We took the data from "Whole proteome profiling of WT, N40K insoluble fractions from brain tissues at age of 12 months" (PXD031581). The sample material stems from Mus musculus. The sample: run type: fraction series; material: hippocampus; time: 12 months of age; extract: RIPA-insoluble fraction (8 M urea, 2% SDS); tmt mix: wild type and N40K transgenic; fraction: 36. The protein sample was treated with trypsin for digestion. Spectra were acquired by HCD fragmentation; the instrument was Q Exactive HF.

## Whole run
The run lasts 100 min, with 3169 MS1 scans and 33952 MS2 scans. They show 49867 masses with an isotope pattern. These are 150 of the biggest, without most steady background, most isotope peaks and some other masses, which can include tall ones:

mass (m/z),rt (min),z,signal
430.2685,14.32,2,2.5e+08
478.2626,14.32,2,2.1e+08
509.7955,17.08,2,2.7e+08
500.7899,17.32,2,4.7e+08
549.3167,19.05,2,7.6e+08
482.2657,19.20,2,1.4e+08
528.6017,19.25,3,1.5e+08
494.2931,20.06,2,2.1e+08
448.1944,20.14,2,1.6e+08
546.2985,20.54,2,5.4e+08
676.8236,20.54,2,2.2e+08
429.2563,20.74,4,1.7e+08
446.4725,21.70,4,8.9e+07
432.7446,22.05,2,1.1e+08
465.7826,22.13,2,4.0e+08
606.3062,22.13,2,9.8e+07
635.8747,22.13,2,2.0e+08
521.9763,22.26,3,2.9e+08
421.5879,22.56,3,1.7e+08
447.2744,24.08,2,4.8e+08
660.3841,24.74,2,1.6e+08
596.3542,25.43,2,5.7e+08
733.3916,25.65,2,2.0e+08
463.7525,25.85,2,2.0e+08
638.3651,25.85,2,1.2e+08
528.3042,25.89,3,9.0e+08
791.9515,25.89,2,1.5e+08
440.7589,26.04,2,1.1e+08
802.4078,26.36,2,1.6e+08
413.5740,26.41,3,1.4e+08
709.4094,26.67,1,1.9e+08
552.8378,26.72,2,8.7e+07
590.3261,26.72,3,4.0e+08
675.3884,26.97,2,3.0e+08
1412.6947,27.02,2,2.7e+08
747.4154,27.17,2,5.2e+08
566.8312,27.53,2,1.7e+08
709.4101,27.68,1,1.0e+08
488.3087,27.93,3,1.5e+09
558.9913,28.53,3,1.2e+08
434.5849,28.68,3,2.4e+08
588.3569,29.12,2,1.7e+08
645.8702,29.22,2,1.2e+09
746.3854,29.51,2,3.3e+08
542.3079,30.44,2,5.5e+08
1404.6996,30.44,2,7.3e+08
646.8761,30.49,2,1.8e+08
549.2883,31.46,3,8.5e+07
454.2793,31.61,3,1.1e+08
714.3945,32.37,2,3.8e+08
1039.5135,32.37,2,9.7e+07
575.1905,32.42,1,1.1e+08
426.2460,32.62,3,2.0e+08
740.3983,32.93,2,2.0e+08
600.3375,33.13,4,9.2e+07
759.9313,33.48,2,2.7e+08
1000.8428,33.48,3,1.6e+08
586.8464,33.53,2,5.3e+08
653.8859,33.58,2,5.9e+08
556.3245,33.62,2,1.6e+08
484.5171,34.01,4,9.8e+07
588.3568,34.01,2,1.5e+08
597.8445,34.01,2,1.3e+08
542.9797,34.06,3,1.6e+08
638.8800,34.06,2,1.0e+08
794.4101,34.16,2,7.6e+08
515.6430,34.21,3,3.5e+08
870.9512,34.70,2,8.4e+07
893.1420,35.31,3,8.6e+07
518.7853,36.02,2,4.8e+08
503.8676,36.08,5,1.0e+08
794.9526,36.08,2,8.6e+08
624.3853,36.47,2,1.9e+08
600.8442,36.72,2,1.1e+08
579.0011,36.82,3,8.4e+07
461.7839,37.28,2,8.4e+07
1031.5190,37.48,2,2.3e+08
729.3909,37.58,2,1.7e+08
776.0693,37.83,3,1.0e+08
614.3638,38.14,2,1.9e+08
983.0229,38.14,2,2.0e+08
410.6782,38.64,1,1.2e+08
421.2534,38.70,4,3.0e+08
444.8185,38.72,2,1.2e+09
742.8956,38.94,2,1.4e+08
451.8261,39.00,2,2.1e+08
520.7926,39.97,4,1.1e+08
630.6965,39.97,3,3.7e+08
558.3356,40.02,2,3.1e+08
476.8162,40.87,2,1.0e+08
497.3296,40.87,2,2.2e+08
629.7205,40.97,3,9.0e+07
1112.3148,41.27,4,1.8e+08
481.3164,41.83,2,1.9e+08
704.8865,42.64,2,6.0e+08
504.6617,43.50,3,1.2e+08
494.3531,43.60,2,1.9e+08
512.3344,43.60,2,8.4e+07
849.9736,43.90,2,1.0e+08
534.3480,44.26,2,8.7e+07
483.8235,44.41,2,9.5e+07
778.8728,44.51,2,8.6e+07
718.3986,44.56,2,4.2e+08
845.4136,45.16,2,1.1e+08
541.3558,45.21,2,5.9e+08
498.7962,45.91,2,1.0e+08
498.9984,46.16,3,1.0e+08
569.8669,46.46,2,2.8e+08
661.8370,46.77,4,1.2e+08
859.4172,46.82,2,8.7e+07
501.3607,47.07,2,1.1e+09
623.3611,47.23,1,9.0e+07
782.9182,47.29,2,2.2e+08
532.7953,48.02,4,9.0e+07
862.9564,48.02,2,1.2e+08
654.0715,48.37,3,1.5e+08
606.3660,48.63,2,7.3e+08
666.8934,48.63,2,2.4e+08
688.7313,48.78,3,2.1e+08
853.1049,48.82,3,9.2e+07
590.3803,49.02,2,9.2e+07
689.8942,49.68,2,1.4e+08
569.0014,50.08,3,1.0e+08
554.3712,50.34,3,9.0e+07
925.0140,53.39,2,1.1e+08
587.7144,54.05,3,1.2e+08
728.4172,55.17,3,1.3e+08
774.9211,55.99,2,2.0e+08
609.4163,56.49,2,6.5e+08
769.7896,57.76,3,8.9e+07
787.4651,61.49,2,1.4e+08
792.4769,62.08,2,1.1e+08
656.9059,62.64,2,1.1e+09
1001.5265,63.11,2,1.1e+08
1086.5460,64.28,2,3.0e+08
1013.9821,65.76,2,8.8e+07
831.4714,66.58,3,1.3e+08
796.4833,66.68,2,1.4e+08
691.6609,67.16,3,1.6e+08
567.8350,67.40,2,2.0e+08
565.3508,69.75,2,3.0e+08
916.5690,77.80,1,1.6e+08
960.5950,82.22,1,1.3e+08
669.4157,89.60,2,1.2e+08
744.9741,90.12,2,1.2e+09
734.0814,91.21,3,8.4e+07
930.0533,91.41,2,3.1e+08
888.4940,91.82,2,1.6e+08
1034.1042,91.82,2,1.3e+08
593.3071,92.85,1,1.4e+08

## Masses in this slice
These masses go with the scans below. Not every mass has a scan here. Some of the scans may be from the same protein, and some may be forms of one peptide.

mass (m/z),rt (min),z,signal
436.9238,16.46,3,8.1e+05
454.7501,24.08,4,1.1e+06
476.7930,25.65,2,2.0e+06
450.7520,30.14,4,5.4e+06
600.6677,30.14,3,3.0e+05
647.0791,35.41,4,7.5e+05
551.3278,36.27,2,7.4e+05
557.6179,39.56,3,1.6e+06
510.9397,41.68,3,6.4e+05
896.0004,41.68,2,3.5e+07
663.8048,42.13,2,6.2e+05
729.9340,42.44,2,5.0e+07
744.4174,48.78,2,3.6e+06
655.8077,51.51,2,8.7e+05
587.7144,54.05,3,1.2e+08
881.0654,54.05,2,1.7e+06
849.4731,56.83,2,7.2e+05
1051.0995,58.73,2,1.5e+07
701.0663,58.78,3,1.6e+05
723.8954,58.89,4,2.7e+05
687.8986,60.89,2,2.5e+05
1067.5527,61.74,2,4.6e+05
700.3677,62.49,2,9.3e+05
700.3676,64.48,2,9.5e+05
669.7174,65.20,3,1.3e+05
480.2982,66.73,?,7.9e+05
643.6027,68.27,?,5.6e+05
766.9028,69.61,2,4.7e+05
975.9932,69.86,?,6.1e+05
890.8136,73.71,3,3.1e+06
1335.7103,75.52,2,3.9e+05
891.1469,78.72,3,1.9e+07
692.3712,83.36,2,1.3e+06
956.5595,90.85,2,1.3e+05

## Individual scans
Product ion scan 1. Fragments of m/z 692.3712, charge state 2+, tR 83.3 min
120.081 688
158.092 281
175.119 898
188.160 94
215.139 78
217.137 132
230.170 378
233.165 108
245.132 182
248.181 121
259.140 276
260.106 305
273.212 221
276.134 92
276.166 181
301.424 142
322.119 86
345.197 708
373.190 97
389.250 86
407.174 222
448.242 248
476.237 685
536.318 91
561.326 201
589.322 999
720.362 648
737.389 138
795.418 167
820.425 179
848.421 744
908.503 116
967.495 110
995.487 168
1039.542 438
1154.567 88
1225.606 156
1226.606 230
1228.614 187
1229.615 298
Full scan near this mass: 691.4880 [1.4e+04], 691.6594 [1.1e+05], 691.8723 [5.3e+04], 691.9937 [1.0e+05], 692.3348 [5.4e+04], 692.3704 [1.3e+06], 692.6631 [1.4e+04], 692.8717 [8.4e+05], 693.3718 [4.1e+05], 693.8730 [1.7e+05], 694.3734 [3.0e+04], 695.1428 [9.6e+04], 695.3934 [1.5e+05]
Possible identities:
1. (tmt)-DMIMQFITR 0.99
Source protein: Dynamin-3 (Dnm3, Q8BZ98)
Ions assigned: 175.119 is y1 | 276.166 is y2 | 389.250 is y3 | 536.318 is y4 | 795.418 is y6 | 908.503 is y7 | 1039.542 is y8 | 345.197 is b1 | 476.237 is b2 | 589.322 is b3 | 720.362 is b4 | 848.421 is b5 | 995.487 is b6 | 158.092 is y1-NH3 | 259.140 is y2-NH3 | 448.242 is a2 | 561.326 is a3 | 820.425 is a5 | 967.495 is a6 | 215.139 is int. IT | 217.137 is int. MI-CO | 245.132 is int. MI | 260.106 is int. MQ | 276.134 is int. QF | 373.190 is int. IMQ | 407.174 is int. MQF | 120.081 is Imm-F | 230.170 is whole tag

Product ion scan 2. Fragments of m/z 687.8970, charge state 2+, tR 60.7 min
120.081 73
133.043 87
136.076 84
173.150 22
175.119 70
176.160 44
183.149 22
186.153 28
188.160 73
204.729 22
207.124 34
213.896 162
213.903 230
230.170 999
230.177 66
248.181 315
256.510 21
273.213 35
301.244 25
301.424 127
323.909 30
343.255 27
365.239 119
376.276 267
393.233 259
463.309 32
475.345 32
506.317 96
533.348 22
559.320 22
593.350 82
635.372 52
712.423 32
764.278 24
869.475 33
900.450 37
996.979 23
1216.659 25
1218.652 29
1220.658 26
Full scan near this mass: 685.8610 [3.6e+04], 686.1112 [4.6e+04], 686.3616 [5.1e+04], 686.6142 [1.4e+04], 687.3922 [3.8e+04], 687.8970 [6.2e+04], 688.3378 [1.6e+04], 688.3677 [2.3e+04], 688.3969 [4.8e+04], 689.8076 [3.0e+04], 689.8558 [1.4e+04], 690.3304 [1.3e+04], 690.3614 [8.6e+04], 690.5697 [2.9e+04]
Possible identities:
1. (tmt)-YISFC(cam)VK(tmt) 0.99
Source protein: Cholesterol transporter ABCA5 (Abca5, Q8K448)
Ions assigned: 376.276 is y1 | 475.345 is y2 | 635.372 is y3 | 869.475 is y5 | 393.233 is b1 | 506.317 is b2 | 593.350 is b3 | 900.450 is b5 | 365.239 is a1 | 120.081 is Imm-F | 133.043 is Imm-C(cam) | 136.076 is Imm-Y | 230.170 is whole tag

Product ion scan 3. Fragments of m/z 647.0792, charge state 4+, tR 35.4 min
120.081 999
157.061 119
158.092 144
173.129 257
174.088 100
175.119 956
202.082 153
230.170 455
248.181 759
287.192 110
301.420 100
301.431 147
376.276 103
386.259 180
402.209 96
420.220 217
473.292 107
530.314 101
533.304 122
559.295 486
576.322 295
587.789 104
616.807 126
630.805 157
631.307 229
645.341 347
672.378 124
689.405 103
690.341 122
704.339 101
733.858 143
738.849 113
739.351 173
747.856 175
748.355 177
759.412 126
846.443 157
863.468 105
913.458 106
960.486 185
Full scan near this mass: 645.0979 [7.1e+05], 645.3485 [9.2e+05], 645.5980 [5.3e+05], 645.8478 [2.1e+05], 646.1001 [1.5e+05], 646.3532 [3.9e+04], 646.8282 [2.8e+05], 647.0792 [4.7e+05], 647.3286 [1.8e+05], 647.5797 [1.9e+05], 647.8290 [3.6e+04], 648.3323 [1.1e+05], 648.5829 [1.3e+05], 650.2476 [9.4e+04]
Possible identities:
1. (tmt)-GVSGDREENSFSLNSSISSARR via the M+1 peak 0.98
Source protein: Microtubule-associated protein 2 (Map2, P20357)
Ions assigned: 175.119 is y1 | 576.322 is y5 | 689.405 is y6 | 863.468 is y8 | 287.192 is b1 | 386.259 is b2 | 473.292 is b3 | 530.314 is b4 | 645.341 is b5 | 630.805 is b10²⁺ | 704.339 is b11²⁺ | 747.856 is b12²⁺ | 158.092 is y1-NH3 | 559.295 is y5-NH3 | 672.378 is y6-NH3 | 759.412 is y7-NH3 | 846.443 is y8-NH3 | 960.486 is y9-NH3 | 913.458 is b7-NH3 | 738.849 is b12-H2O²⁺ | 174.088 is int. NS-CO | 202.082 is int. NS | 402.209 is int. SSAR | 120.081 is Imm-F | 230.170 is whole tag | 631.307 is b10²⁺ 13C | 739.351 is b12-H2O²⁺ 13C | 748.355 is b12²⁺ 13C

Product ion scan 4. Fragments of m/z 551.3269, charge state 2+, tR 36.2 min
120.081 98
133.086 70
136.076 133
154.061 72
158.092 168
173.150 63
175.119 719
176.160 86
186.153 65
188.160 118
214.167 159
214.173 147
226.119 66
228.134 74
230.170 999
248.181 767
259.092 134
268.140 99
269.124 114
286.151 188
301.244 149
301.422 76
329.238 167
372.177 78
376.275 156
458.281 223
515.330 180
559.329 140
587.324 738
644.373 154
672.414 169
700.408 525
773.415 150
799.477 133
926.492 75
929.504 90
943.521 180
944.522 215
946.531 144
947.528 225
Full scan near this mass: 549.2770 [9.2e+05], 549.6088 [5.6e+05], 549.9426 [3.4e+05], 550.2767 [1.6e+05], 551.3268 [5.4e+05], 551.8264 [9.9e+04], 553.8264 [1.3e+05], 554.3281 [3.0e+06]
Possible identities:
1. (tmt)-VEELVQR 0.99
Source protein: Protein KHNYN (Khnyn, Q80U38) (or a close relative)
Ions assigned: 175.119 is y1 | 515.330 is y4 | 644.373 is y5 | 773.415 is y6 | 329.238 is b1 | 458.281 is b2 | 587.324 is b3 | 700.408 is b4 | 799.477 is b5 | 158.092 is y1-NH3 | 286.151 is y2-NH3 | 301.244 is a1 | 559.329 is a3 | 672.414 is a4 | 228.134 is int. VQ | 259.092 is int. EE | 372.177 is int. EEL | 230.170 is whole tag

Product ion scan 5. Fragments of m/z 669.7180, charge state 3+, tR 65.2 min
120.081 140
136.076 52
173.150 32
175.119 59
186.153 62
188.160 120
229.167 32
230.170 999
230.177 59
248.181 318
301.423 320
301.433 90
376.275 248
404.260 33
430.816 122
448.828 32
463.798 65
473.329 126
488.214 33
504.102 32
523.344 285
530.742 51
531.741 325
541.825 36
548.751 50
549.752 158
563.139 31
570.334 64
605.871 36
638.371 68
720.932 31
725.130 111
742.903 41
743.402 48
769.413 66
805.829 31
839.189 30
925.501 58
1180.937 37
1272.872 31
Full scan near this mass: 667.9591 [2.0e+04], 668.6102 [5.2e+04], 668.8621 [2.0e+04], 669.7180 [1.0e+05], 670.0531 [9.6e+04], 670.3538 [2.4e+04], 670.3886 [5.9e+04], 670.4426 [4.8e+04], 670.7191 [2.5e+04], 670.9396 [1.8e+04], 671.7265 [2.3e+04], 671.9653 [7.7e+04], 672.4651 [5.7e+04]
Possible identities:
1. (tmt)-K(tmt)YGFQGVMDFK(tmt) 0.99
Source protein: Phytanoyl-CoA dioxygenase, peroxisomal (Phyh, O35386)
Ions assigned: 376.275 is y1 | 523.344 is y2 | 638.371 is y3 | 769.413 is y4 | 925.501 is y6 | 404.260 is b3²⁺ | 541.825 is b5²⁺ | 570.334 is b6²⁺ | 742.903 is b9²⁺ | 120.081 is Imm-F | 136.076 is Imm-Y | 230.170 is whole tag | 743.402 is b9²⁺ 13C

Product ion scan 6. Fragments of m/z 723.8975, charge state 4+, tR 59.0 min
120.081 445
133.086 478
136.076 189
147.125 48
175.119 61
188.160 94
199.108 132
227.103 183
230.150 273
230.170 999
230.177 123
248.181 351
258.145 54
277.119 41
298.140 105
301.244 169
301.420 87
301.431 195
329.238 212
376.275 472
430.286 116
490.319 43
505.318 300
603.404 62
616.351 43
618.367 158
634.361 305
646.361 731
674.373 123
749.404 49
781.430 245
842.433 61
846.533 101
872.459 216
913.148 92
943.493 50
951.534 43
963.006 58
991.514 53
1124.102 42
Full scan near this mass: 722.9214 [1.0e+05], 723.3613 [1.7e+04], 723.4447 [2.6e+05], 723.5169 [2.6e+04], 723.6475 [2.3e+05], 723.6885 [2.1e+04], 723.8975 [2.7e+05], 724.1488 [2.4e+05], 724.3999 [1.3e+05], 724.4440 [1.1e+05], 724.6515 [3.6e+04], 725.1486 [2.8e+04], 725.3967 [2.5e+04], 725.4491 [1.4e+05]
Possible identities:
1. (tmt)-VTSEPEAVSERREIQGLFEEK(tmt) via the M+1 peak 0.98
Source protein: Microtubule-associated protein 2 (Map2, P20357)
Ions assigned: 376.275 is y1 | 505.318 is y2 | 634.361 is y3 | 781.430 is y4 | 951.534 is y6 | 749.404 is y17³⁺ | 329.238 is b1 | 430.286 is b2 | 646.361 is b4 | 872.459 is b6 | 943.493 is b7 | 616.351 is y3-H2O | 301.244 is a1 | 618.367 is a4 | 199.108 is int. EP-CO | 227.103 is int. EP | 258.145 is int. AVS | 277.119 is int. FE | 298.140 is int. PEA | 120.081 is Imm-F | 230.170 is whole tag

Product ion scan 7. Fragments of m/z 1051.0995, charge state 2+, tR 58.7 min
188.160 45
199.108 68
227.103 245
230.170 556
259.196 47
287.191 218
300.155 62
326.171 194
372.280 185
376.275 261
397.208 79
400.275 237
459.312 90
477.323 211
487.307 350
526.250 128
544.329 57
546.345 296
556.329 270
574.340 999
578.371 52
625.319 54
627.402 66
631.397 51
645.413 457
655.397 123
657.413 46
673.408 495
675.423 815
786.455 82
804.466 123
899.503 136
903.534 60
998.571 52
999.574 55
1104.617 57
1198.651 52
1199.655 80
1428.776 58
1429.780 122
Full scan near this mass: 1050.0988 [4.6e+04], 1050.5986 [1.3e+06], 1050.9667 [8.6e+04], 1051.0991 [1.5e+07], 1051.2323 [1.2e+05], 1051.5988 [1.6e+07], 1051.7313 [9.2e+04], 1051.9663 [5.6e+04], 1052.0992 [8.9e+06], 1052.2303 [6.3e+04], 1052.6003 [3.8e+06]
Possible identities:
1. (tmt)-GLSSVPEVAEVEPTTK(tmt) 0.99
Source protein: Microtubule-associated protein 2 (Map2, P20357)
Ions assigned: 376.275 is y1 | 477.323 is y2 | 578.371 is y3 | 675.423 is y4 | 804.466 is y5 | 903.534 is y6 | 1428.776 is y11 | 287.191 is b1 | 400.275 is b2 | 487.307 is b3 | 574.340 is b4 | 673.408 is b5 | 899.503 is b7 | 998.571 is b8 | 1198.651 is b10 | 657.413 is y4-H2O | 786.455 is y5-H2O | 556.329 is b4-H2O | 655.397 is b5-H2O | 259.196 is a1 | 372.280 is a2 | 459.312 is a3 | 546.345 is a4 | 645.413 is a5 | 199.108 is int. PT | 227.103 is int. PE | 300.155 is int. EVA | 326.171 is int. VPE | 397.208 is int. PEVA | 526.250 is int. PEVAE | 625.319 is int. PEVAEV | 230.170 is whole tag | 999.574 is b8 13C

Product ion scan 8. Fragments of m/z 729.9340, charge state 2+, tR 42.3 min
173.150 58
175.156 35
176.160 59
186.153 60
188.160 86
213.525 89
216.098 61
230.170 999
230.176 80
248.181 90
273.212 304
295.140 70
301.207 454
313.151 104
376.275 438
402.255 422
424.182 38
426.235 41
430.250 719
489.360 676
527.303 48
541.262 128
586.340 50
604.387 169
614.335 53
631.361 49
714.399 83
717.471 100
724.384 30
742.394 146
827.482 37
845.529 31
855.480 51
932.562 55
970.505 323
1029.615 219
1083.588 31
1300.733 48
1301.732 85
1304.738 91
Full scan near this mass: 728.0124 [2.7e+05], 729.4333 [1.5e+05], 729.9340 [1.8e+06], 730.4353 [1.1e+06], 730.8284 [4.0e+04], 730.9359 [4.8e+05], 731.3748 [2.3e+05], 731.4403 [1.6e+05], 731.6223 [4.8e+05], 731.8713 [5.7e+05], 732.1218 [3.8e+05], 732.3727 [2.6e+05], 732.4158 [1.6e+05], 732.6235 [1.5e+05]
Possible identities:
1. (tmt)-AEPSQLDIK(tmt) 0.99
Source protein: Microtubule-associated protein 2 (Map2, P20357)
Ions assigned: 376.275 is y1 | 489.360 is y2 | 604.387 is y3 | 717.471 is y4 | 845.529 is y5 | 932.562 is y6 | 1029.615 is y7 | 301.207 is b1 | 430.250 is b2 | 527.303 is b3 | 614.335 is b4 | 742.394 is b5 | 855.480 is b6 | 970.505 is b7 | 1083.588 is b8 | 724.384 is b5-H2O | 273.212 is a1 | 402.255 is a2 | 586.340 is a4 | 714.399 is a5 | 827.482 is a6 | 216.098 is int. SQ | 295.140 is int. PSQ-H2O | 313.151 is int. PSQ | 426.235 is int. PSQL | 541.262 is int. PSQLD | 230.170 is whole tag

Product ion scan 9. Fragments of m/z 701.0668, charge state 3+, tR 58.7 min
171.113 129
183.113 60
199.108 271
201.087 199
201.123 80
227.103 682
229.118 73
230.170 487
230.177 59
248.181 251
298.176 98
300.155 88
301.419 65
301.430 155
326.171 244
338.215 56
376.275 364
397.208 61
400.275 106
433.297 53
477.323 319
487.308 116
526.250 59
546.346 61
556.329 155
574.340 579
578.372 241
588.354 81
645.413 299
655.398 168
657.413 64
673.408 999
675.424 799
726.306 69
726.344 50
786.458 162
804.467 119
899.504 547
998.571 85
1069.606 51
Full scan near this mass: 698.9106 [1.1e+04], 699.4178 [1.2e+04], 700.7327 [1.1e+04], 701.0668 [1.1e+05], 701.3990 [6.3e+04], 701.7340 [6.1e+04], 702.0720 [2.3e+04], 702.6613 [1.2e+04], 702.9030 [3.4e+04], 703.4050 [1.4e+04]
Same neutral mass as scan 7, at another charge and at about the same time. Recurring here: scan 7's b5, b7, b8, y1, y2, y3, y4 and y5.
Possible identities:
1. (tmt)-GLSSVPEVAEVEPTTK(tmt) 0.99
Source protein: Microtubule-associated protein 2 (Map2, P20357)
Ions assigned: 376.275 is y1 | 477.323 is y2 | 578.372 is y3 | 675.424 is y4 | 338.215 is y4²⁺ | 804.467 is y5 | 400.275 is b2 | 487.308 is b3 | 574.340 is b4 | 673.408 is b5 | 899.504 is b7 | 998.571 is b8 | 1069.606 is b9 | 657.413 is y4-H2O | 786.458 is y5-H2O | 556.329 is b4-H2O | 655.398 is b5-H2O | 546.346 is a4 | 645.413 is a5 | 171.113 is int. VA | 183.113 is int. LS-H2O | 199.108 is int. PT | 201.087 is int. AE | 201.123 is int. LS | 227.103 is int. PE | 229.118 is int. EV | 300.155 is int. EVA | 326.171 is int. VPE | 397.208 is int. PEVA | 526.250 is int. PEVAE | 230.170 is whole tag

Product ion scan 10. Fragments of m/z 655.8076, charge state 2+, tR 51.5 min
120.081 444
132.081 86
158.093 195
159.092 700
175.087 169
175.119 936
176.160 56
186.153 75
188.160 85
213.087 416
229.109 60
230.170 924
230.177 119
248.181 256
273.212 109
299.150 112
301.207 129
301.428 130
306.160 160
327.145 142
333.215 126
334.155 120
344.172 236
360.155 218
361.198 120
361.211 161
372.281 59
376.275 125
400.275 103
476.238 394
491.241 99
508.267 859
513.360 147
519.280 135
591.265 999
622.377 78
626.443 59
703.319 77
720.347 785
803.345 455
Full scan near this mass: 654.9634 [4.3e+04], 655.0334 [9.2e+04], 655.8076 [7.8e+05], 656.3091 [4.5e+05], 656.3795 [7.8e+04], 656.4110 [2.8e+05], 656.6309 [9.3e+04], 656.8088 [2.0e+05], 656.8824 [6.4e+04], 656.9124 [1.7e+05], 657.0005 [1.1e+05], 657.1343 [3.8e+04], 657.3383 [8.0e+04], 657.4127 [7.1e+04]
Possible identities:
1. (tmt)-MDDPDFWR 0.99
Source protein: Ribosome biogenesis protein BOP1 (Bop1, P97452)
Ions assigned: 175.119 is y1 | 361.198 is y2 | 508.267 is y3 | 720.347 is y5 | 361.211 is b1 | 476.238 is b2 | 591.265 is b3 | 803.345 is b5 | 158.093 is y1-NH3 | 344.172 is y2-NH3 | 491.241 is y3-NH3 | 703.319 is y5-NH3 | 333.215 is a1 | 213.087 is int. DP | 306.160 is int. FW-CO | 334.155 is int. FW | 360.155 is int. PDF | 120.081 is Imm-F | 159.092 is Imm-W | 230.170 is whole tag

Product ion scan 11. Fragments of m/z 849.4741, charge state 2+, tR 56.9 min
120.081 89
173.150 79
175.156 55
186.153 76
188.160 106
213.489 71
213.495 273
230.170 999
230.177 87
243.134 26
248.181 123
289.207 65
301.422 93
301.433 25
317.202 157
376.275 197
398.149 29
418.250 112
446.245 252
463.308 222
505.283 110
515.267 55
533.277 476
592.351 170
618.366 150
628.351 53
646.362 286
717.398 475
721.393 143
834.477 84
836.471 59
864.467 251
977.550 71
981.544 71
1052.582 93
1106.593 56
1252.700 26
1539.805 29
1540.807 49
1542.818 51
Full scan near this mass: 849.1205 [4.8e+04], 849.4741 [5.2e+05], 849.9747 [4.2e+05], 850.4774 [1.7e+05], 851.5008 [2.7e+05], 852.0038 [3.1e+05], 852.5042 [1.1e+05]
Possible identities:
1. (tmt)-SESIAFIEESK(tmt) 0.99
Source protein: Nitric oxide synthase 1 (Nos1, Q9Z0J4)
Ions assigned: 376.275 is y1 | 463.308 is y2 | 592.351 is y3 | 721.393 is y4 | 834.477 is y5 | 981.544 is y6 | 1052.582 is y7 | 1252.700 is y9 | 317.202 is b1 | 446.245 is b2 | 533.277 is b3 | 646.362 is b4 | 717.398 is b5 | 864.467 is b6 | 977.550 is b7 | 1106.593 is b8 | 515.267 is b3-H2O | 628.351 is b4-H2O | 289.207 is a1 | 418.250 is a2 | 505.283 is a3 | 618.366 is a4 | 836.471 is a6 | 243.134 is int. IE | 120.081 is Imm-F | 230.170 is whole tag

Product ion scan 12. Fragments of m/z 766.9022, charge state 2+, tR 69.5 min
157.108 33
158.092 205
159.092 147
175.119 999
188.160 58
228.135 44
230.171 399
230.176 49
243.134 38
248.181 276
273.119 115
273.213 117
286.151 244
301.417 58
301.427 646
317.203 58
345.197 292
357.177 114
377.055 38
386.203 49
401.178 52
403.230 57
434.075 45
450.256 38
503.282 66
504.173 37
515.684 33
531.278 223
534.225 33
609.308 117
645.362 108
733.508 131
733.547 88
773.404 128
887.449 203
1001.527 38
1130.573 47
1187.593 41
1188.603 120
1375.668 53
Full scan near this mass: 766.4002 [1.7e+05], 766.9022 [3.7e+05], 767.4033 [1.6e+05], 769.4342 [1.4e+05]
Possible identities:
1. (tmt)-DWIENLEIDR via the M+1 peak 0.99
Source protein: Cholesterol transporter ABCA5 (Abca5, Q8K448)
Ions assigned: 175.119 is y1 | 403.230 is y3 | 645.362 is y5 | 1001.527 is y8 | 345.197 is b1 | 531.278 is b2 | 773.404 is b4 | 887.449 is b5 | 157.108 is y1-H2O | 158.092 is y1-NH3 | 273.119 is y2-NH3 | 386.203 is y3-NH3 | 317.203 is a1 | 503.282 is a2 | 228.135 is int. NL | 243.134 is int. IE | 357.177 is int. IEN | 159.092 is Imm-W | 230.171 is whole tag

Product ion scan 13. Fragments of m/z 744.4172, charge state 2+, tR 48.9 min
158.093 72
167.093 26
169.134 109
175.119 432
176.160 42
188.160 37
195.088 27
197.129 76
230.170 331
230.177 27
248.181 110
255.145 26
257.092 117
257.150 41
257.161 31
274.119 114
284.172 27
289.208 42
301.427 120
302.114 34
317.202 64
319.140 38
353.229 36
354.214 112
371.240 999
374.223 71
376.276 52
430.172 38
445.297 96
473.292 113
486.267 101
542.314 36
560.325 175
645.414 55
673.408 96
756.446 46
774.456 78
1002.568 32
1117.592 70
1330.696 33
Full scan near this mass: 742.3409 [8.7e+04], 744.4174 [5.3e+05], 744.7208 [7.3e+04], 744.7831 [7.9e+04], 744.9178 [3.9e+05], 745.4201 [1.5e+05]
Possible identities:
1. (tmt)-SGVSITIDDPVR 0.99
Source protein: Apoptotic chromatin condensation inducer in the nucleus (Acin1, Q9JIX8)
Ions assigned: 175.119 is y1 | 371.240 is y3 | 486.267 is y4 | 317.202 is b1 | 374.223 is b2 | 473.292 is b3 | 560.325 is b4 | 673.408 is b5 | 774.456 is b6 | 1002.568 is b8 | 1117.592 is b9 | 158.093 is y1-NH3 | 257.161 is y2-NH3 | 353.229 is y3-H2O | 354.214 is y3-NH3 | 542.314 is b4-H2O | 756.446 is b6-H2O | 289.208 is a1 | 445.297 is a3 | 645.414 is a5 | 169.134 is int. PV-CO | 197.129 is int. PV | 230.170 is whole tag

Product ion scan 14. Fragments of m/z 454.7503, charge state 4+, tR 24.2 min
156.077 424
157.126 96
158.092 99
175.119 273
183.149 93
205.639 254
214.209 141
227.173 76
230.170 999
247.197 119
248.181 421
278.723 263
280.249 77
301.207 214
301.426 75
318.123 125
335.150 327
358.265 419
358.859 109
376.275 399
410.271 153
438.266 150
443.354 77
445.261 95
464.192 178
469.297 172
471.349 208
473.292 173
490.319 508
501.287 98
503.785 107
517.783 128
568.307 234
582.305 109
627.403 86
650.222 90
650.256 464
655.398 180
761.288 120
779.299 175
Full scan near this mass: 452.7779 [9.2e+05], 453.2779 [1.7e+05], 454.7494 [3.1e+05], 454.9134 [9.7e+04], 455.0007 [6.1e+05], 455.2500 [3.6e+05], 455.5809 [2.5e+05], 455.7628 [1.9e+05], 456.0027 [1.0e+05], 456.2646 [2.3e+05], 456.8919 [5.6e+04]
Possible identities:
1. (tmt)-AHM(ox)DRLEEVNK(tmt) 0.90
Source protein: Nitric oxide synthase 1 (Nos1, Q9Z0J4)
Ions assigned: 376.275 is y1 | 490.319 is y2 | 301.207 is b1 | 438.266 is b2 | 358.265 is y1-H2O | 473.292 is y2-NH3 | 410.271 is a2 | 230.170 is whole tag

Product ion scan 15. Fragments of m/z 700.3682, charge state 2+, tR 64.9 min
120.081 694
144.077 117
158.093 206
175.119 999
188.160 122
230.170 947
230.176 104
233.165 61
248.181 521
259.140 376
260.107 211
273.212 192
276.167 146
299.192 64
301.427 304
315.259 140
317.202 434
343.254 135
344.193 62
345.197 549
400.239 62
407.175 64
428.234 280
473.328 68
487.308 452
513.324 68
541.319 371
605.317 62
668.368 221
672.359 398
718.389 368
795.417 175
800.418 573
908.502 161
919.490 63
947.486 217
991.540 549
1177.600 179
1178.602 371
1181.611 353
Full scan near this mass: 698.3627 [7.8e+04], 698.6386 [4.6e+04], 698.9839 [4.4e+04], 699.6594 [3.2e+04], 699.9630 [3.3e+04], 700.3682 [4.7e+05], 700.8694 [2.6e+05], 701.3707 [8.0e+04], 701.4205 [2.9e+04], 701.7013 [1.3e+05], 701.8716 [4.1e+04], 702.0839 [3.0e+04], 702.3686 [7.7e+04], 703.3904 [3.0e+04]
Relative to scan 1, this peptide measures about 15.99 Da heavier. The peaks in common include that scan's b1, y1, y2, y6 and y7. Moved by the same mass: scan 1's b3 to 605.317.
Possible identities:
1. (tmt)-DM(ox)IMQFITR 0.99
Source protein: Dynamin-3 (Dnm3, Q8BZ98)
Ions assigned: 175.119 is y1 | 276.167 is y2 | 795.417 is y6 | 908.502 is y7 | 345.197 is b1 | 605.317 is b3 | 158.093 is y1-NH3 | 259.140 is y2-NH3 | 991.540 is y8-CH4SO | 428.234 is b2-CH4SO | 541.319 is b3-CH4SO | 672.359 is b4-CH4SO | 800.418 is b5-CH4SO | 947.486 is b6-CH4SO | 317.202 is a1 | 668.368 is precursor-CH4SO²⁺ | 407.175 is int. MQF | 120.081 is Imm-F | 230.170 is whole tag

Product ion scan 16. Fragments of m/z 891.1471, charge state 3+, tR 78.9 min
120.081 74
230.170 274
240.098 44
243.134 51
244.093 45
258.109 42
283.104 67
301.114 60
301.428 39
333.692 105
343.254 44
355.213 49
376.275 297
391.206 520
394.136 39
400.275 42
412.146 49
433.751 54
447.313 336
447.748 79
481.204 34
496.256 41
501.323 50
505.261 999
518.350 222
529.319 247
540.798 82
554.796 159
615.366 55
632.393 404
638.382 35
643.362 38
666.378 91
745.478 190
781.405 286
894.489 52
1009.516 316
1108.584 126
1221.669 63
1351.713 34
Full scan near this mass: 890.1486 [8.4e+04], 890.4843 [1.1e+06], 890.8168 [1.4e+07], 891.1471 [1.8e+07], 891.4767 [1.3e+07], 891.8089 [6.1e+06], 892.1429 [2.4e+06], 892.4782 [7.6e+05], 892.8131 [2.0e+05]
Possible identities:
1. (tmt)-LGEHN(deam)INVLEGNEQFVNSAK(tmt) 0.90
Source protein: Trypsin-4 (Try4, Q9R0T7) (or a close relative)
Ions assigned: 376.275 is y1 | 447.313 is y2 | 343.254 is b1 | 400.275 is b2 | 529.319 is b3 | 666.378 is b4 | 333.692 is b4²⁺ | 781.405 is b5 | 391.206 is b5²⁺ | 894.489 is b6 | 447.748 is b6²⁺ | 496.256 is b7-NH3²⁺ | 501.323 is a3 | 638.382 is a4 | 283.104 is int. EGN-H2O | 301.114 is int. EGN | 120.081 is Imm-F | 230.170 is whole tag

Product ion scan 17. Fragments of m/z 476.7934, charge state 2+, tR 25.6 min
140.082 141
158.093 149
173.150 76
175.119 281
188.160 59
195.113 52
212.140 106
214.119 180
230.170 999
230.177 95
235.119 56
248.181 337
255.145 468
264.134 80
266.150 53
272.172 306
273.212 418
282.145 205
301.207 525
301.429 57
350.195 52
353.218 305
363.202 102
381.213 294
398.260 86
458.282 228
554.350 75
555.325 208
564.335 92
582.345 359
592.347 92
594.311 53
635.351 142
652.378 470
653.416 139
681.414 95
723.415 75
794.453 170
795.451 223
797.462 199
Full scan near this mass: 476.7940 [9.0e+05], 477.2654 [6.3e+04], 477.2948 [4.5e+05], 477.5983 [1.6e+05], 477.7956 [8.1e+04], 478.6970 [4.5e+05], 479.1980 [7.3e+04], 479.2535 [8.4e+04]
Possible identities:
1. (tmt)-APPSVPR 0.99
Source protein: a variant or close relative of Dynamin-3 (Dnm3, Q8BZ98)
Ions assigned: 175.119 is y1 | 272.172 is y2 | 555.325 is y5 | 652.378 is y6 | 301.207 is b1 | 398.260 is b2 | 582.345 is b4 | 681.414 is b5 | 158.093 is y1-NH3 | 255.145 is y2-NH3 | 635.351 is y6-NH3 | 564.335 is b4-H2O | 273.212 is a1 | 554.350 is a4 | 653.416 is a5 | 195.113 is int. PP | 264.134 is int. PPS-H2O | 282.145 is int. PPS | 381.213 is int. PPSV | 230.170 is whole tag

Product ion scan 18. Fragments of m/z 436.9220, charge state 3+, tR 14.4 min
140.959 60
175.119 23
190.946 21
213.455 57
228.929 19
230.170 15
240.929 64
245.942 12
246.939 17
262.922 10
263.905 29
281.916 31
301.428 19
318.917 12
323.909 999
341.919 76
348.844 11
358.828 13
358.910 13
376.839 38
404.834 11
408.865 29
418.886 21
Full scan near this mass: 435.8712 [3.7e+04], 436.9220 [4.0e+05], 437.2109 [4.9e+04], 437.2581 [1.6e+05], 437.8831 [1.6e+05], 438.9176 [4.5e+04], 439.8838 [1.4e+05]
Possible identities: unknown

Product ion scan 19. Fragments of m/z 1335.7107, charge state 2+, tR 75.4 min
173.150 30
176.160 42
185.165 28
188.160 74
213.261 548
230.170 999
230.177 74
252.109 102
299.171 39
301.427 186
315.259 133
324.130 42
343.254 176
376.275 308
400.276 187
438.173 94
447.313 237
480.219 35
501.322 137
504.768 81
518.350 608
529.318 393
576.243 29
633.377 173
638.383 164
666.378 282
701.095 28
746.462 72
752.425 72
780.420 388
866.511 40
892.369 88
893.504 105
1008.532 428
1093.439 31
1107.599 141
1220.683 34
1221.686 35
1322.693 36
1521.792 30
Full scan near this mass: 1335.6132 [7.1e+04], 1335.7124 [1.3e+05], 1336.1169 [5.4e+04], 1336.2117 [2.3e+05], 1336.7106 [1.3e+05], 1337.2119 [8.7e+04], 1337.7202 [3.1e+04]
Possible identities:
1. (tmt)-LGEHNIDVLEGNEQFINAAK(tmt) via the M+1 peak 0.90
Source protein: Trypsin (P00761, Sus scrofa), a common contaminant
Ions assigned: 376.275 is y1 | 447.313 is y2 | 518.350 is y3 | 343.254 is b1 | 400.276 is b2 | 529.318 is b3 | 666.378 is b4 | 780.420 is b5 | 893.504 is b6 | 1008.532 is b7 | 1107.599 is b8 | 1220.683 is b9 | 315.259 is a1 | 501.322 is a3 | 638.383 is a4 | 752.425 is a5 | 252.109 is int. HN | 299.171 is int. INA | 324.130 is int. GEH | 438.173 is int. GEHN | 480.219 is int. HNID | 230.170 is whole tag | 1221.686 is b9 13C

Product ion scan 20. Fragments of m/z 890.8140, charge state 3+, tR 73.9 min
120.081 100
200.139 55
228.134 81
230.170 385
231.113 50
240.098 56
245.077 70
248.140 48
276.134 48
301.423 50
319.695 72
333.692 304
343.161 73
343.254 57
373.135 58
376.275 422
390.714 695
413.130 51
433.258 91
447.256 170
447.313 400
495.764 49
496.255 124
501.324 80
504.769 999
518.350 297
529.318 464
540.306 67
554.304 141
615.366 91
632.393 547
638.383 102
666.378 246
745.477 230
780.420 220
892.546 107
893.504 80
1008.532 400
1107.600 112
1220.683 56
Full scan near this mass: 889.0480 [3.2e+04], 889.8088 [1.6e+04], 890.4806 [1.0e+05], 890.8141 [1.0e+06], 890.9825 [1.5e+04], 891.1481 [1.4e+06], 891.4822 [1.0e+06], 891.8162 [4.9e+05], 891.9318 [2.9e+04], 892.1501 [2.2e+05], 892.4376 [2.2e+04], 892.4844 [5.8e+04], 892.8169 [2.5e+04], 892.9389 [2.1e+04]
Possible identities:
1. (tmt)-LGEHNIDVLEGNEQFINAAK(tmt) via the M+1 peak 0.90
Source protein: Trypsin (P00761, Sus scrofa), a common contaminant
Ions assigned: 376.275 is y1 | 447.313 is y2 | 518.350 is y3 | 632.393 is y4 | 745.477 is y5 | 892.546 is y6 | 343.254 is b1 | 529.318 is b3 | 666.378 is b4 | 333.692 is b4²⁺ | 780.420 is b5 | 390.714 is b5²⁺ | 893.504 is b6 | 447.256 is b6²⁺ | 1008.532 is b7 | 504.769 is b7²⁺ | 1107.600 is b8 | 554.304 is b8²⁺ | 1220.683 is b9 | 615.366 is y4-NH3 | 495.764 is b7-H2O²⁺ | 496.255 is b7-NH3²⁺ | 501.324 is a3 | 638.383 is a4 | 200.139 is int. NI-CO | 228.134 is int. NI | 248.140 is int. QF-CO | 276.134 is int. QF | 343.161 is int. NID | 120.081 is Imm-F | 230.170 is whole tag

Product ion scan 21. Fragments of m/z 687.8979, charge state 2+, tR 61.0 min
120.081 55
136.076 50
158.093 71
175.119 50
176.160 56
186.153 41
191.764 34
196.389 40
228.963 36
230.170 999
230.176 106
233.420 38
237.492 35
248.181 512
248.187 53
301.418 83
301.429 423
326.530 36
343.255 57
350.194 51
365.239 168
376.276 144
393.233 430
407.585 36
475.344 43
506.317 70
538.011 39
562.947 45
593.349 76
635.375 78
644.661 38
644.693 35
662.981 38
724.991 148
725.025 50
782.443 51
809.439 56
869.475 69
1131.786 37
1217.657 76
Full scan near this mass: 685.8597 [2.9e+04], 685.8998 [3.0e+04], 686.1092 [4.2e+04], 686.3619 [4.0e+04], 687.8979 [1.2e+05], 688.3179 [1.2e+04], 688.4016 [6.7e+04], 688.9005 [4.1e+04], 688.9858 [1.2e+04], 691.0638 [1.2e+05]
The same precursor as scan 2 and at about the same time. The peaks in common include scan 2's b1, b2, b3, y1, y2, y3 and y5.
Possible identities:
1. (tmt)-YISFC(cam)VK(tmt) 0.99
Source protein: Cholesterol transporter ABCA5 (Abca5, Q8K448)
Ions assigned: 376.276 is y1 | 475.344 is y2 | 635.375 is y3 | 782.443 is y4 | 869.475 is y5 | 393.233 is b1 | 506.317 is b2 | 593.349 is b3 | 365.239 is a1 | 120.081 is Imm-F | 136.076 is Imm-Y | 230.170 is whole tag

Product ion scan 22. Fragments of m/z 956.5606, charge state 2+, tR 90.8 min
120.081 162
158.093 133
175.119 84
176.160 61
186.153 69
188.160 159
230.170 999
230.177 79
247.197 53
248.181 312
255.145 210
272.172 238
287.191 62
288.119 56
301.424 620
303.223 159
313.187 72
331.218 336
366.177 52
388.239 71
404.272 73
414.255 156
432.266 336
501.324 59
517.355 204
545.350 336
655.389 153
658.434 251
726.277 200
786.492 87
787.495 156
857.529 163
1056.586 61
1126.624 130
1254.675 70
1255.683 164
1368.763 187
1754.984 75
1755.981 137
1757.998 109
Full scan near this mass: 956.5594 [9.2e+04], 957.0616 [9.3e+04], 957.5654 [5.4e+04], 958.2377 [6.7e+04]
Possible identities:
1. (tmt)-TTLIQALTGEAALQPR 0.99
Source protein: Putative GTP-binding protein 6 (Gtpbp6, Q3U6U5)
Ions assigned: 175.119 is y1 | 272.172 is y2 | 655.389 is y6 | 1126.624 is y11 | 1254.675 is y12 | 331.218 is b1 | 432.266 is b2 | 545.350 is b3 | 658.434 is b4 | 786.492 is b5 | 857.529 is b6 | 158.093 is y1-NH3 | 255.145 is y2-NH3 | 414.255 is b2-H2O | 303.223 is a1 | 404.272 is a2 | 517.355 is a3 | 288.119 is int. TGE | 313.187 is int. IQA | 230.170 is whole tag

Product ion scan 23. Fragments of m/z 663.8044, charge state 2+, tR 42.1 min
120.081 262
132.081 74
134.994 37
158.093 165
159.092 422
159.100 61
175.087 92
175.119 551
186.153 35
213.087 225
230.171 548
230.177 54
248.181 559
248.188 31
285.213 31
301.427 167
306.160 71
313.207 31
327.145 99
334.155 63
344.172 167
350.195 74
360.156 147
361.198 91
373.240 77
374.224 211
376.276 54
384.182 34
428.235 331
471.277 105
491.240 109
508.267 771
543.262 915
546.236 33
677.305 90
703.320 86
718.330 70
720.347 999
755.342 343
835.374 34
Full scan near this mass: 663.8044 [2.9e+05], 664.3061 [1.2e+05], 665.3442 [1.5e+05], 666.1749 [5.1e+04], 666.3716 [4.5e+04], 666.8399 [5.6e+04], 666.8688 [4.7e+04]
Against scan 10, this peptide measures about 15.99 Da heavier. Shared peaks include scan 10's y1, y2, y3 and y5.
Possible identities:
1. (tmt)-M(ox)DDPDFWR 0.99
Source protein: Ribosome biogenesis protein BOP1 (Bop1, P97452)
Ions assigned: 175.119 is y1 | 361.198 is y2 | 508.267 is y3 | 720.347 is y5 | 835.374 is y6 | 158.093 is y1-NH3 | 344.172 is y2-NH3 | 491.240 is y3-NH3 | 703.320 is y5-NH3 | 428.235 is b2-CH4SO | 543.262 is b3-CH4SO | 755.342 is b5-CH4SO | 213.087 is int. DP | 306.160 is int. FW-CO | 334.155 is int. FW | 360.156 is int. PDF | 546.236 is int. PDFW | 120.081 is Imm-F | 159.092 is Imm-W | 230.171 is whole tag

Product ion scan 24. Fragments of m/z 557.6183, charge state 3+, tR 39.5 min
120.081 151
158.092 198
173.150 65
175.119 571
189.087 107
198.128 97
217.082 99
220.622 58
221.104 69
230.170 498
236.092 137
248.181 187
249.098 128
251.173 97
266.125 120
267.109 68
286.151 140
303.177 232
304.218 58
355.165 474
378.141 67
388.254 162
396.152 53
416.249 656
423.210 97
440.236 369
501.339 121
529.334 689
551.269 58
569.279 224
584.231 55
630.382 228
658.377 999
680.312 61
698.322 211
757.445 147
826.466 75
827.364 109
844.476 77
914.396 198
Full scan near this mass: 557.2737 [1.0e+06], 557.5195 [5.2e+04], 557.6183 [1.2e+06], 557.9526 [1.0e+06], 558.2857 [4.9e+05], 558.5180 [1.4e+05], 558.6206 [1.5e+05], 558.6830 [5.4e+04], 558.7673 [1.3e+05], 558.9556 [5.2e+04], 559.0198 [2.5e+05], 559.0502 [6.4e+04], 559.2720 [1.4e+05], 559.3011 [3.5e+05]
Possible identities:
1. (tmt)-WLEVSEEEHQR 0.99
Source protein: Ribosome biogenesis protein BOP1 (Bop1, P97452)
Ions assigned: 175.119 is y1 | 303.177 is y2 | 440.236 is y3 | 220.622 is y3²⁺ | 569.279 is y4 | 698.322 is y5 | 827.364 is y6 | 914.396 is y7 | 416.249 is b1 | 529.334 is b2 | 658.377 is b3 | 757.445 is b4 | 844.476 is b5 | 158.092 is y1-NH3 | 286.151 is y2-NH3 | 423.210 is y3-NH3 | 551.269 is y4-H2O | 680.312 is y5-H2O | 826.466 is b5-H2O | 388.254 is a1 | 501.339 is a2 | 630.382 is a3 | 189.087 is int. SE-CO | 217.082 is int. SE | 249.098 is int. EH-H2O | 266.125 is int. HQ | 267.109 is int. EH | 378.141 is int. EEH-H2O | 396.152 is int. EEH | 230.170 is whole tag

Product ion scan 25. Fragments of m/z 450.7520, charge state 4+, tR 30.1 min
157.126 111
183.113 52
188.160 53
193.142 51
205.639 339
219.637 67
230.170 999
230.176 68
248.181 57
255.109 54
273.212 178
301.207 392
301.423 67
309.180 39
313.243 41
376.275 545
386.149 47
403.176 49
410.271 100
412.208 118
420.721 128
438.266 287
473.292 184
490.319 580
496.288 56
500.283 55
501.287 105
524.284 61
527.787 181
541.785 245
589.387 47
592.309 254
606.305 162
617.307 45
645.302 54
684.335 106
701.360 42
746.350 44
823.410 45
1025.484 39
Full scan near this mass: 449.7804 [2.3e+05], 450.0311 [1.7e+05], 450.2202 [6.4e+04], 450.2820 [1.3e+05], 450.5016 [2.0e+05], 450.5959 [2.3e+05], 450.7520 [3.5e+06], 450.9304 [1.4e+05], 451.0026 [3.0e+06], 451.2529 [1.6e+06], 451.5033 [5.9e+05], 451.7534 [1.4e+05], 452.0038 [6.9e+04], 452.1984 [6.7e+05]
Compared with scan 14, the neutral mass is about 15.99 Da lighter. The peaks in common include that scan's b1, b2, y1 and y2.
Possible identities:
1. (tmt)-AHMDRLEEVNK(tmt) 0.99
Source protein: Nitric oxide synthase 1 (Nos1, Q9Z0J4)
Ions assigned: 376.275 is y1 | 490.319 is y2 | 589.387 is y3 | 301.207 is b1 | 438.266 is b2 | 219.637 is b2²⁺ | 684.335 is b4 | 420.721 is b5²⁺ | 541.785 is b7²⁺ | 606.305 is b8²⁺ | 473.292 is y2-NH3 | 823.410 is b5-NH3 | 412.208 is b5-NH3²⁺ | 273.212 is a1 | 410.271 is a2 | 403.176 is int. MDR | 230.170 is whole tag

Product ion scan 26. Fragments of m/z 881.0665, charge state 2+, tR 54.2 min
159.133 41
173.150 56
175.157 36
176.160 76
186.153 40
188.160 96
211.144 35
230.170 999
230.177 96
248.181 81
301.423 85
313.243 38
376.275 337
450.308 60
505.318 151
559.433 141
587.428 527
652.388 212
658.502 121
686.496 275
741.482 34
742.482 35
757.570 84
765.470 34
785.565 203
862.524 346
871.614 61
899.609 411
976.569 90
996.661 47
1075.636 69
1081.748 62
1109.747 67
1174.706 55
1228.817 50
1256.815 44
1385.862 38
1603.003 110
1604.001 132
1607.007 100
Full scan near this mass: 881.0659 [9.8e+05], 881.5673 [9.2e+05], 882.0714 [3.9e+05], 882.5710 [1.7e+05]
Possible identities:
1. (tmt)-K(tmt)VVNPLFEK(tmt) 0.99
Source protein: Large ribosomal subunit protein eL8 (Rpl7a, P12970)
Ions assigned: 376.275 is y1 | 505.318 is y2 | 652.388 is y3 | 765.470 is y4 | 862.524 is y5 | 976.569 is y6 | 1075.636 is y7 | 1174.706 is y8 | 587.428 is b1 | 686.496 is b2 | 785.565 is b3 | 899.609 is b4 | 450.308 is b4²⁺ | 996.661 is b5 | 1109.747 is b6 | 1256.815 is b7 | 1385.862 is b8 | 559.433 is a1 | 658.502 is a2 | 757.570 is a3 | 871.614 is a4 | 1081.748 is a6 | 1228.817 is a7 | 211.144 is int. PL | 230.170 is whole tag

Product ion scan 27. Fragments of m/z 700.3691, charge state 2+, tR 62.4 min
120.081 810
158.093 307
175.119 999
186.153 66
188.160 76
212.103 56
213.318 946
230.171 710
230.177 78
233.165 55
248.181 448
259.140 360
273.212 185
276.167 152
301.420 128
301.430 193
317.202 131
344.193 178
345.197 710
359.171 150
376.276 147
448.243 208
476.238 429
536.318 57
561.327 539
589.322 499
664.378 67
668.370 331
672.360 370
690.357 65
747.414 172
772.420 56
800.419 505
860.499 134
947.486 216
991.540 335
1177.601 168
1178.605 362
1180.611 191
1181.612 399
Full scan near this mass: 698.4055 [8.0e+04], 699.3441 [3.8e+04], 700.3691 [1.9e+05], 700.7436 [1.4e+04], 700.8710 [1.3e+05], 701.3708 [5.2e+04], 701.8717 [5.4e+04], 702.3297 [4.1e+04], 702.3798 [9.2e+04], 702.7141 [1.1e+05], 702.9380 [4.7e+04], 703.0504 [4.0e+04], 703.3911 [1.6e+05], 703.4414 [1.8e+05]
Same precursor as scan 15, but 3 min earlier. A modification may sit on another residue here, which would move the fragments between the two sites. Shared peaks include scan 15's b1, y1 and y2.
Possible identities:
1. (tmt)-DMIM(ox)QFITR 0.99
Source protein: Dynamin-3 (Dnm3, Q8BZ98)
Ions assigned: 175.119 is y1 | 276.167 is y2 | 536.318 is y4 | 664.378 is y5 | 345.197 is b1 | 476.238 is b2 | 589.322 is b3 | 158.093 is y1-NH3 | 259.140 is y2-NH3 | 747.414 is y6-CH4SO | 860.499 is y7-CH4SO | 991.540 is y8-CH4SO | 672.360 is b4-CH4SO | 800.419 is b5-CH4SO | 947.486 is b6-CH4SO | 317.202 is a1 | 448.243 is a2 | 561.327 is a3 | 668.370 is precursor-CH4SO²⁺ | 120.081 is Imm-F | 230.171 is whole tag

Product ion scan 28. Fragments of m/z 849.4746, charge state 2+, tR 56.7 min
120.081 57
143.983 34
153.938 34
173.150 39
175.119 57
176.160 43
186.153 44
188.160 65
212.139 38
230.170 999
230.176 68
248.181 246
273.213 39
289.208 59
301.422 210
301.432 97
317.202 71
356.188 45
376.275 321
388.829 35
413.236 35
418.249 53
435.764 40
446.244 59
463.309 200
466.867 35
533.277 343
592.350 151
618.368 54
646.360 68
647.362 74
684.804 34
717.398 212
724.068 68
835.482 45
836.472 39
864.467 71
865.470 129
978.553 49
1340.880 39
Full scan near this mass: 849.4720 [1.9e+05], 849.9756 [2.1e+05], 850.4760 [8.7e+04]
The same precursor as scan 11 and at about the same time. The peaks in common include scan 11's b2, b3, b4, b5, b6, y1, y2 and y3.
Possible identities:
1. (tmt)-SESIAFIEESK(tmt) 0.99
Source protein: Nitric oxide synthase 1 (Nos1, Q9Z0J4)
Ions assigned: 376.275 is y1 | 463.309 is y2 | 592.350 is y3 | 317.202 is b1 | 446.244 is b2 | 533.277 is b3 | 646.360 is b4 | 717.398 is b5 | 864.467 is b6 | 289.208 is a1 | 418.249 is a2 | 618.368 is a4 | 836.472 is a6 | 120.081 is Imm-F | 230.170 is whole tag

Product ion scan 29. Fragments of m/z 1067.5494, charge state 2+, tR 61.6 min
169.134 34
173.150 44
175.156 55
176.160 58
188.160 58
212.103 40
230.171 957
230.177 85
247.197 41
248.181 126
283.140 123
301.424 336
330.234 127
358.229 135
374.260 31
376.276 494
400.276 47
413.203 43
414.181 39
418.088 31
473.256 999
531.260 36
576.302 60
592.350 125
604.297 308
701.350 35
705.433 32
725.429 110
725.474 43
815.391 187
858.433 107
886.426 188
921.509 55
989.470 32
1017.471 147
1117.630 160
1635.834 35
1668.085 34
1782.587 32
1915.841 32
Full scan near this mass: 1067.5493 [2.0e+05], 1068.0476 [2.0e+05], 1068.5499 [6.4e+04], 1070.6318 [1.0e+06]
Possible identities:
1. (tmt)-QDMPNAMPVSELTDK(tmt) 0.99
Source protein: ADP-ribosylation factor 5 (Arf5, P84084)
Ions assigned: 376.276 is y1 | 592.350 is y3 | 705.433 is y4 | 921.509 is y6 | 1117.630 is y8 | 358.229 is b1 | 473.256 is b2 | 604.297 is b3 | 701.350 is b4 | 815.391 is b5 | 886.426 is b6 | 1017.471 is b7 | 330.234 is a1 | 576.302 is a3 | 858.433 is a6 | 989.470 is a7 | 212.103 is int. PN | 283.140 is int. PNA | 413.203 is int. PVSE | 414.181 is int. MPNA | 230.171 is whole tag

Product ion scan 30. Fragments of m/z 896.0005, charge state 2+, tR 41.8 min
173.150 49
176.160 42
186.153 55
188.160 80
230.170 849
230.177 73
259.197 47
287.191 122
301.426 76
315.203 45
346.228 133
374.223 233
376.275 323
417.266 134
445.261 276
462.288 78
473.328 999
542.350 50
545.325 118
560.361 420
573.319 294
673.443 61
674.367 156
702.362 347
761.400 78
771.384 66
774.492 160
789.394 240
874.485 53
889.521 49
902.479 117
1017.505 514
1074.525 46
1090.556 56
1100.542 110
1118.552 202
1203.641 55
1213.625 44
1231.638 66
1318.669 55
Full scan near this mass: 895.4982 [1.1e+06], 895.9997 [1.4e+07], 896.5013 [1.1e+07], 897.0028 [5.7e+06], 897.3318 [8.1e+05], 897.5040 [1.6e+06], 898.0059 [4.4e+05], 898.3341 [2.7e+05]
Possible identities:
1. (tmt)-GSAQESLDTISPK(tmt) 0.99
Source protein: Microtubule-associated protein 2 (Map2, P20357)
Ions assigned: 376.275 is y1 | 473.328 is y2 | 560.361 is y3 | 673.443 is y4 | 774.492 is y5 | 889.521 is y6 | 545.325 is y8²⁺ | 287.191 is b1 | 374.223 is b2 | 445.261 is b3 | 573.319 is b4 | 702.362 is b5 | 789.394 is b6 | 902.479 is b7 | 1017.505 is b8 | 1118.552 is b9 | 1231.638 is b10 | 1318.669 is b11 | 542.350 is y3-H2O | 771.384 is b6-H2O | 1100.542 is b9-H2O | 1213.625 is b10-H2O | 259.197 is a1 | 346.228 is a2 | 417.266 is a3 | 674.367 is a5 | 761.400 is a6 | 874.485 is a7 | 1090.556 is a9 | 1203.641 is a10 | 230.170 is whole tag

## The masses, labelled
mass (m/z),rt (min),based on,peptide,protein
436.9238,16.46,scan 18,unlabelled,-
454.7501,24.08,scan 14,(tmt)-AHM(ox)DRLEEVNK(tmt),Nos1
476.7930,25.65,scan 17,(tmt)-APPSVPR,a variant or close relative of Dnm3
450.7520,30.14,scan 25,(tmt)-AHMDRLEEVNK(tmt),Nos1
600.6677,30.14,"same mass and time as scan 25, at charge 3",(tmt)-AHMDRLEEVNK(tmt),Nos1
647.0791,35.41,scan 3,(tmt)-GVSGDREENSFSLNSSISSARR via the M+1 peak,Map2
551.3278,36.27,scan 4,(tmt)-VEELVQR,Khnyn (or a close relative)
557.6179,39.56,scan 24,(tmt)-WLEVSEEEHQR,Bop1
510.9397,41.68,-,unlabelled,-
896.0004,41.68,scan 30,(tmt)-GSAQESLDTISPK(tmt),Map2
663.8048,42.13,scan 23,(tmt)-M(ox)DDPDFWR,Bop1
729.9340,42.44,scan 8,(tmt)-AEPSQLDIK(tmt),Map2
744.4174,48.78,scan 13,(tmt)-SGVSITIDDPVR,Acin1
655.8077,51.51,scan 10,(tmt)-MDDPDFWR,Bop1
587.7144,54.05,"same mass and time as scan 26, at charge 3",(tmt)-K(tmt)VVNPLFEK(tmt),Rpl7a
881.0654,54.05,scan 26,(tmt)-K(tmt)VVNPLFEK(tmt),Rpl7a
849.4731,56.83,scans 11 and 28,(tmt)-SESIAFIEESK(tmt),Nos1
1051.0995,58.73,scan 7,(tmt)-GLSSVPEVAEVEPTTK(tmt),Map2
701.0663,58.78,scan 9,(tmt)-GLSSVPEVAEVEPTTK(tmt),Map2
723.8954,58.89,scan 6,(tmt)-VTSEPEAVSERREIQGLFEEK(tmt) via the M+1 peak,Map2
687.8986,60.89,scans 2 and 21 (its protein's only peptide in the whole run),(tmt)-YISFC(cam)VK(tmt),Abca5 (rests on one peptide)
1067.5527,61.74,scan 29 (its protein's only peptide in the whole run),(tmt)-QDMPNAMPVSELTDK(tmt),Arf5 (rests on one peptide)
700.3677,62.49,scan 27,(tmt)-DMIM(ox)QFITR,Dnm3
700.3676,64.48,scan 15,(tmt)-DM(ox)IMQFITR,Dnm3
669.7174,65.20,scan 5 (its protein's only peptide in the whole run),(tmt)-K(tmt)YGFQGVMDFK(tmt),Phyh (rests on one peptide)
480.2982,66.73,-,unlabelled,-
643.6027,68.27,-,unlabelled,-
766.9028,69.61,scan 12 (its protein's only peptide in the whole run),(tmt)-DWIENLEIDR via the M+1 peak,Abca5 (rests on one peptide)
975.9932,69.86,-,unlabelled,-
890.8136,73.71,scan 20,(tmt)-LGEHNIDVLEGNEQFINAAK(tmt) via the M+1 peak,"Trypsin (P00761) of Sus scrofa, a contaminant"
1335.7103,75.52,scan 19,(tmt)-LGEHNIDVLEGNEQFINAAK(tmt) via the M+1 peak,"Trypsin (P00761) of Sus scrofa, a contaminant"
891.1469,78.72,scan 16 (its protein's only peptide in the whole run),(tmt)-LGEHN(deam)INVLEGNEQFVNSAK(tmt),Try4 (or a close relative) (rests on one peptide)
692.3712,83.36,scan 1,(tmt)-DMIMQFITR,Dnm3
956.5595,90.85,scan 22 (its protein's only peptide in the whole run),(tmt)-TTLIQALTGEAALQPR,Gtpbp6 (rests on one peptide)

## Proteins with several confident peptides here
- Scans 1, 15, 17 and 27: 2 peptides of Dynamin-3 (Dnm3, Q8BZ98) or of its close relatives.
- Scans 2, 12 and 21: 2 peptides of Cholesterol transporter ABCA5 (Abca5, Q8K448). These scans cover residues 1318-1324 and 1536-1545 of its 1642 residues.
- Scans 3, 6, 7, 8, 9 and 30: 5 peptides of Microtubule-associated protein 2 (Map2, P20357). These scans cover residues 518-538, 598-610, 1020-1035, 1047-1055 and 1558-1579 of its 1828 residues.
- Scans 10, 23 and 24: 2 peptides of Ribosome biogenesis protein BOP1 (Bop1, P97452). These scans cover residues 162-169 and 501-511 of its 732 residues.
- Scans 11, 14, 25 and 28: 2 peptides of Nitric oxide synthase 1 (Nos1, Q9Z0J4). These scans cover residues 376-386 and 1410-1420 of its 1429 residues.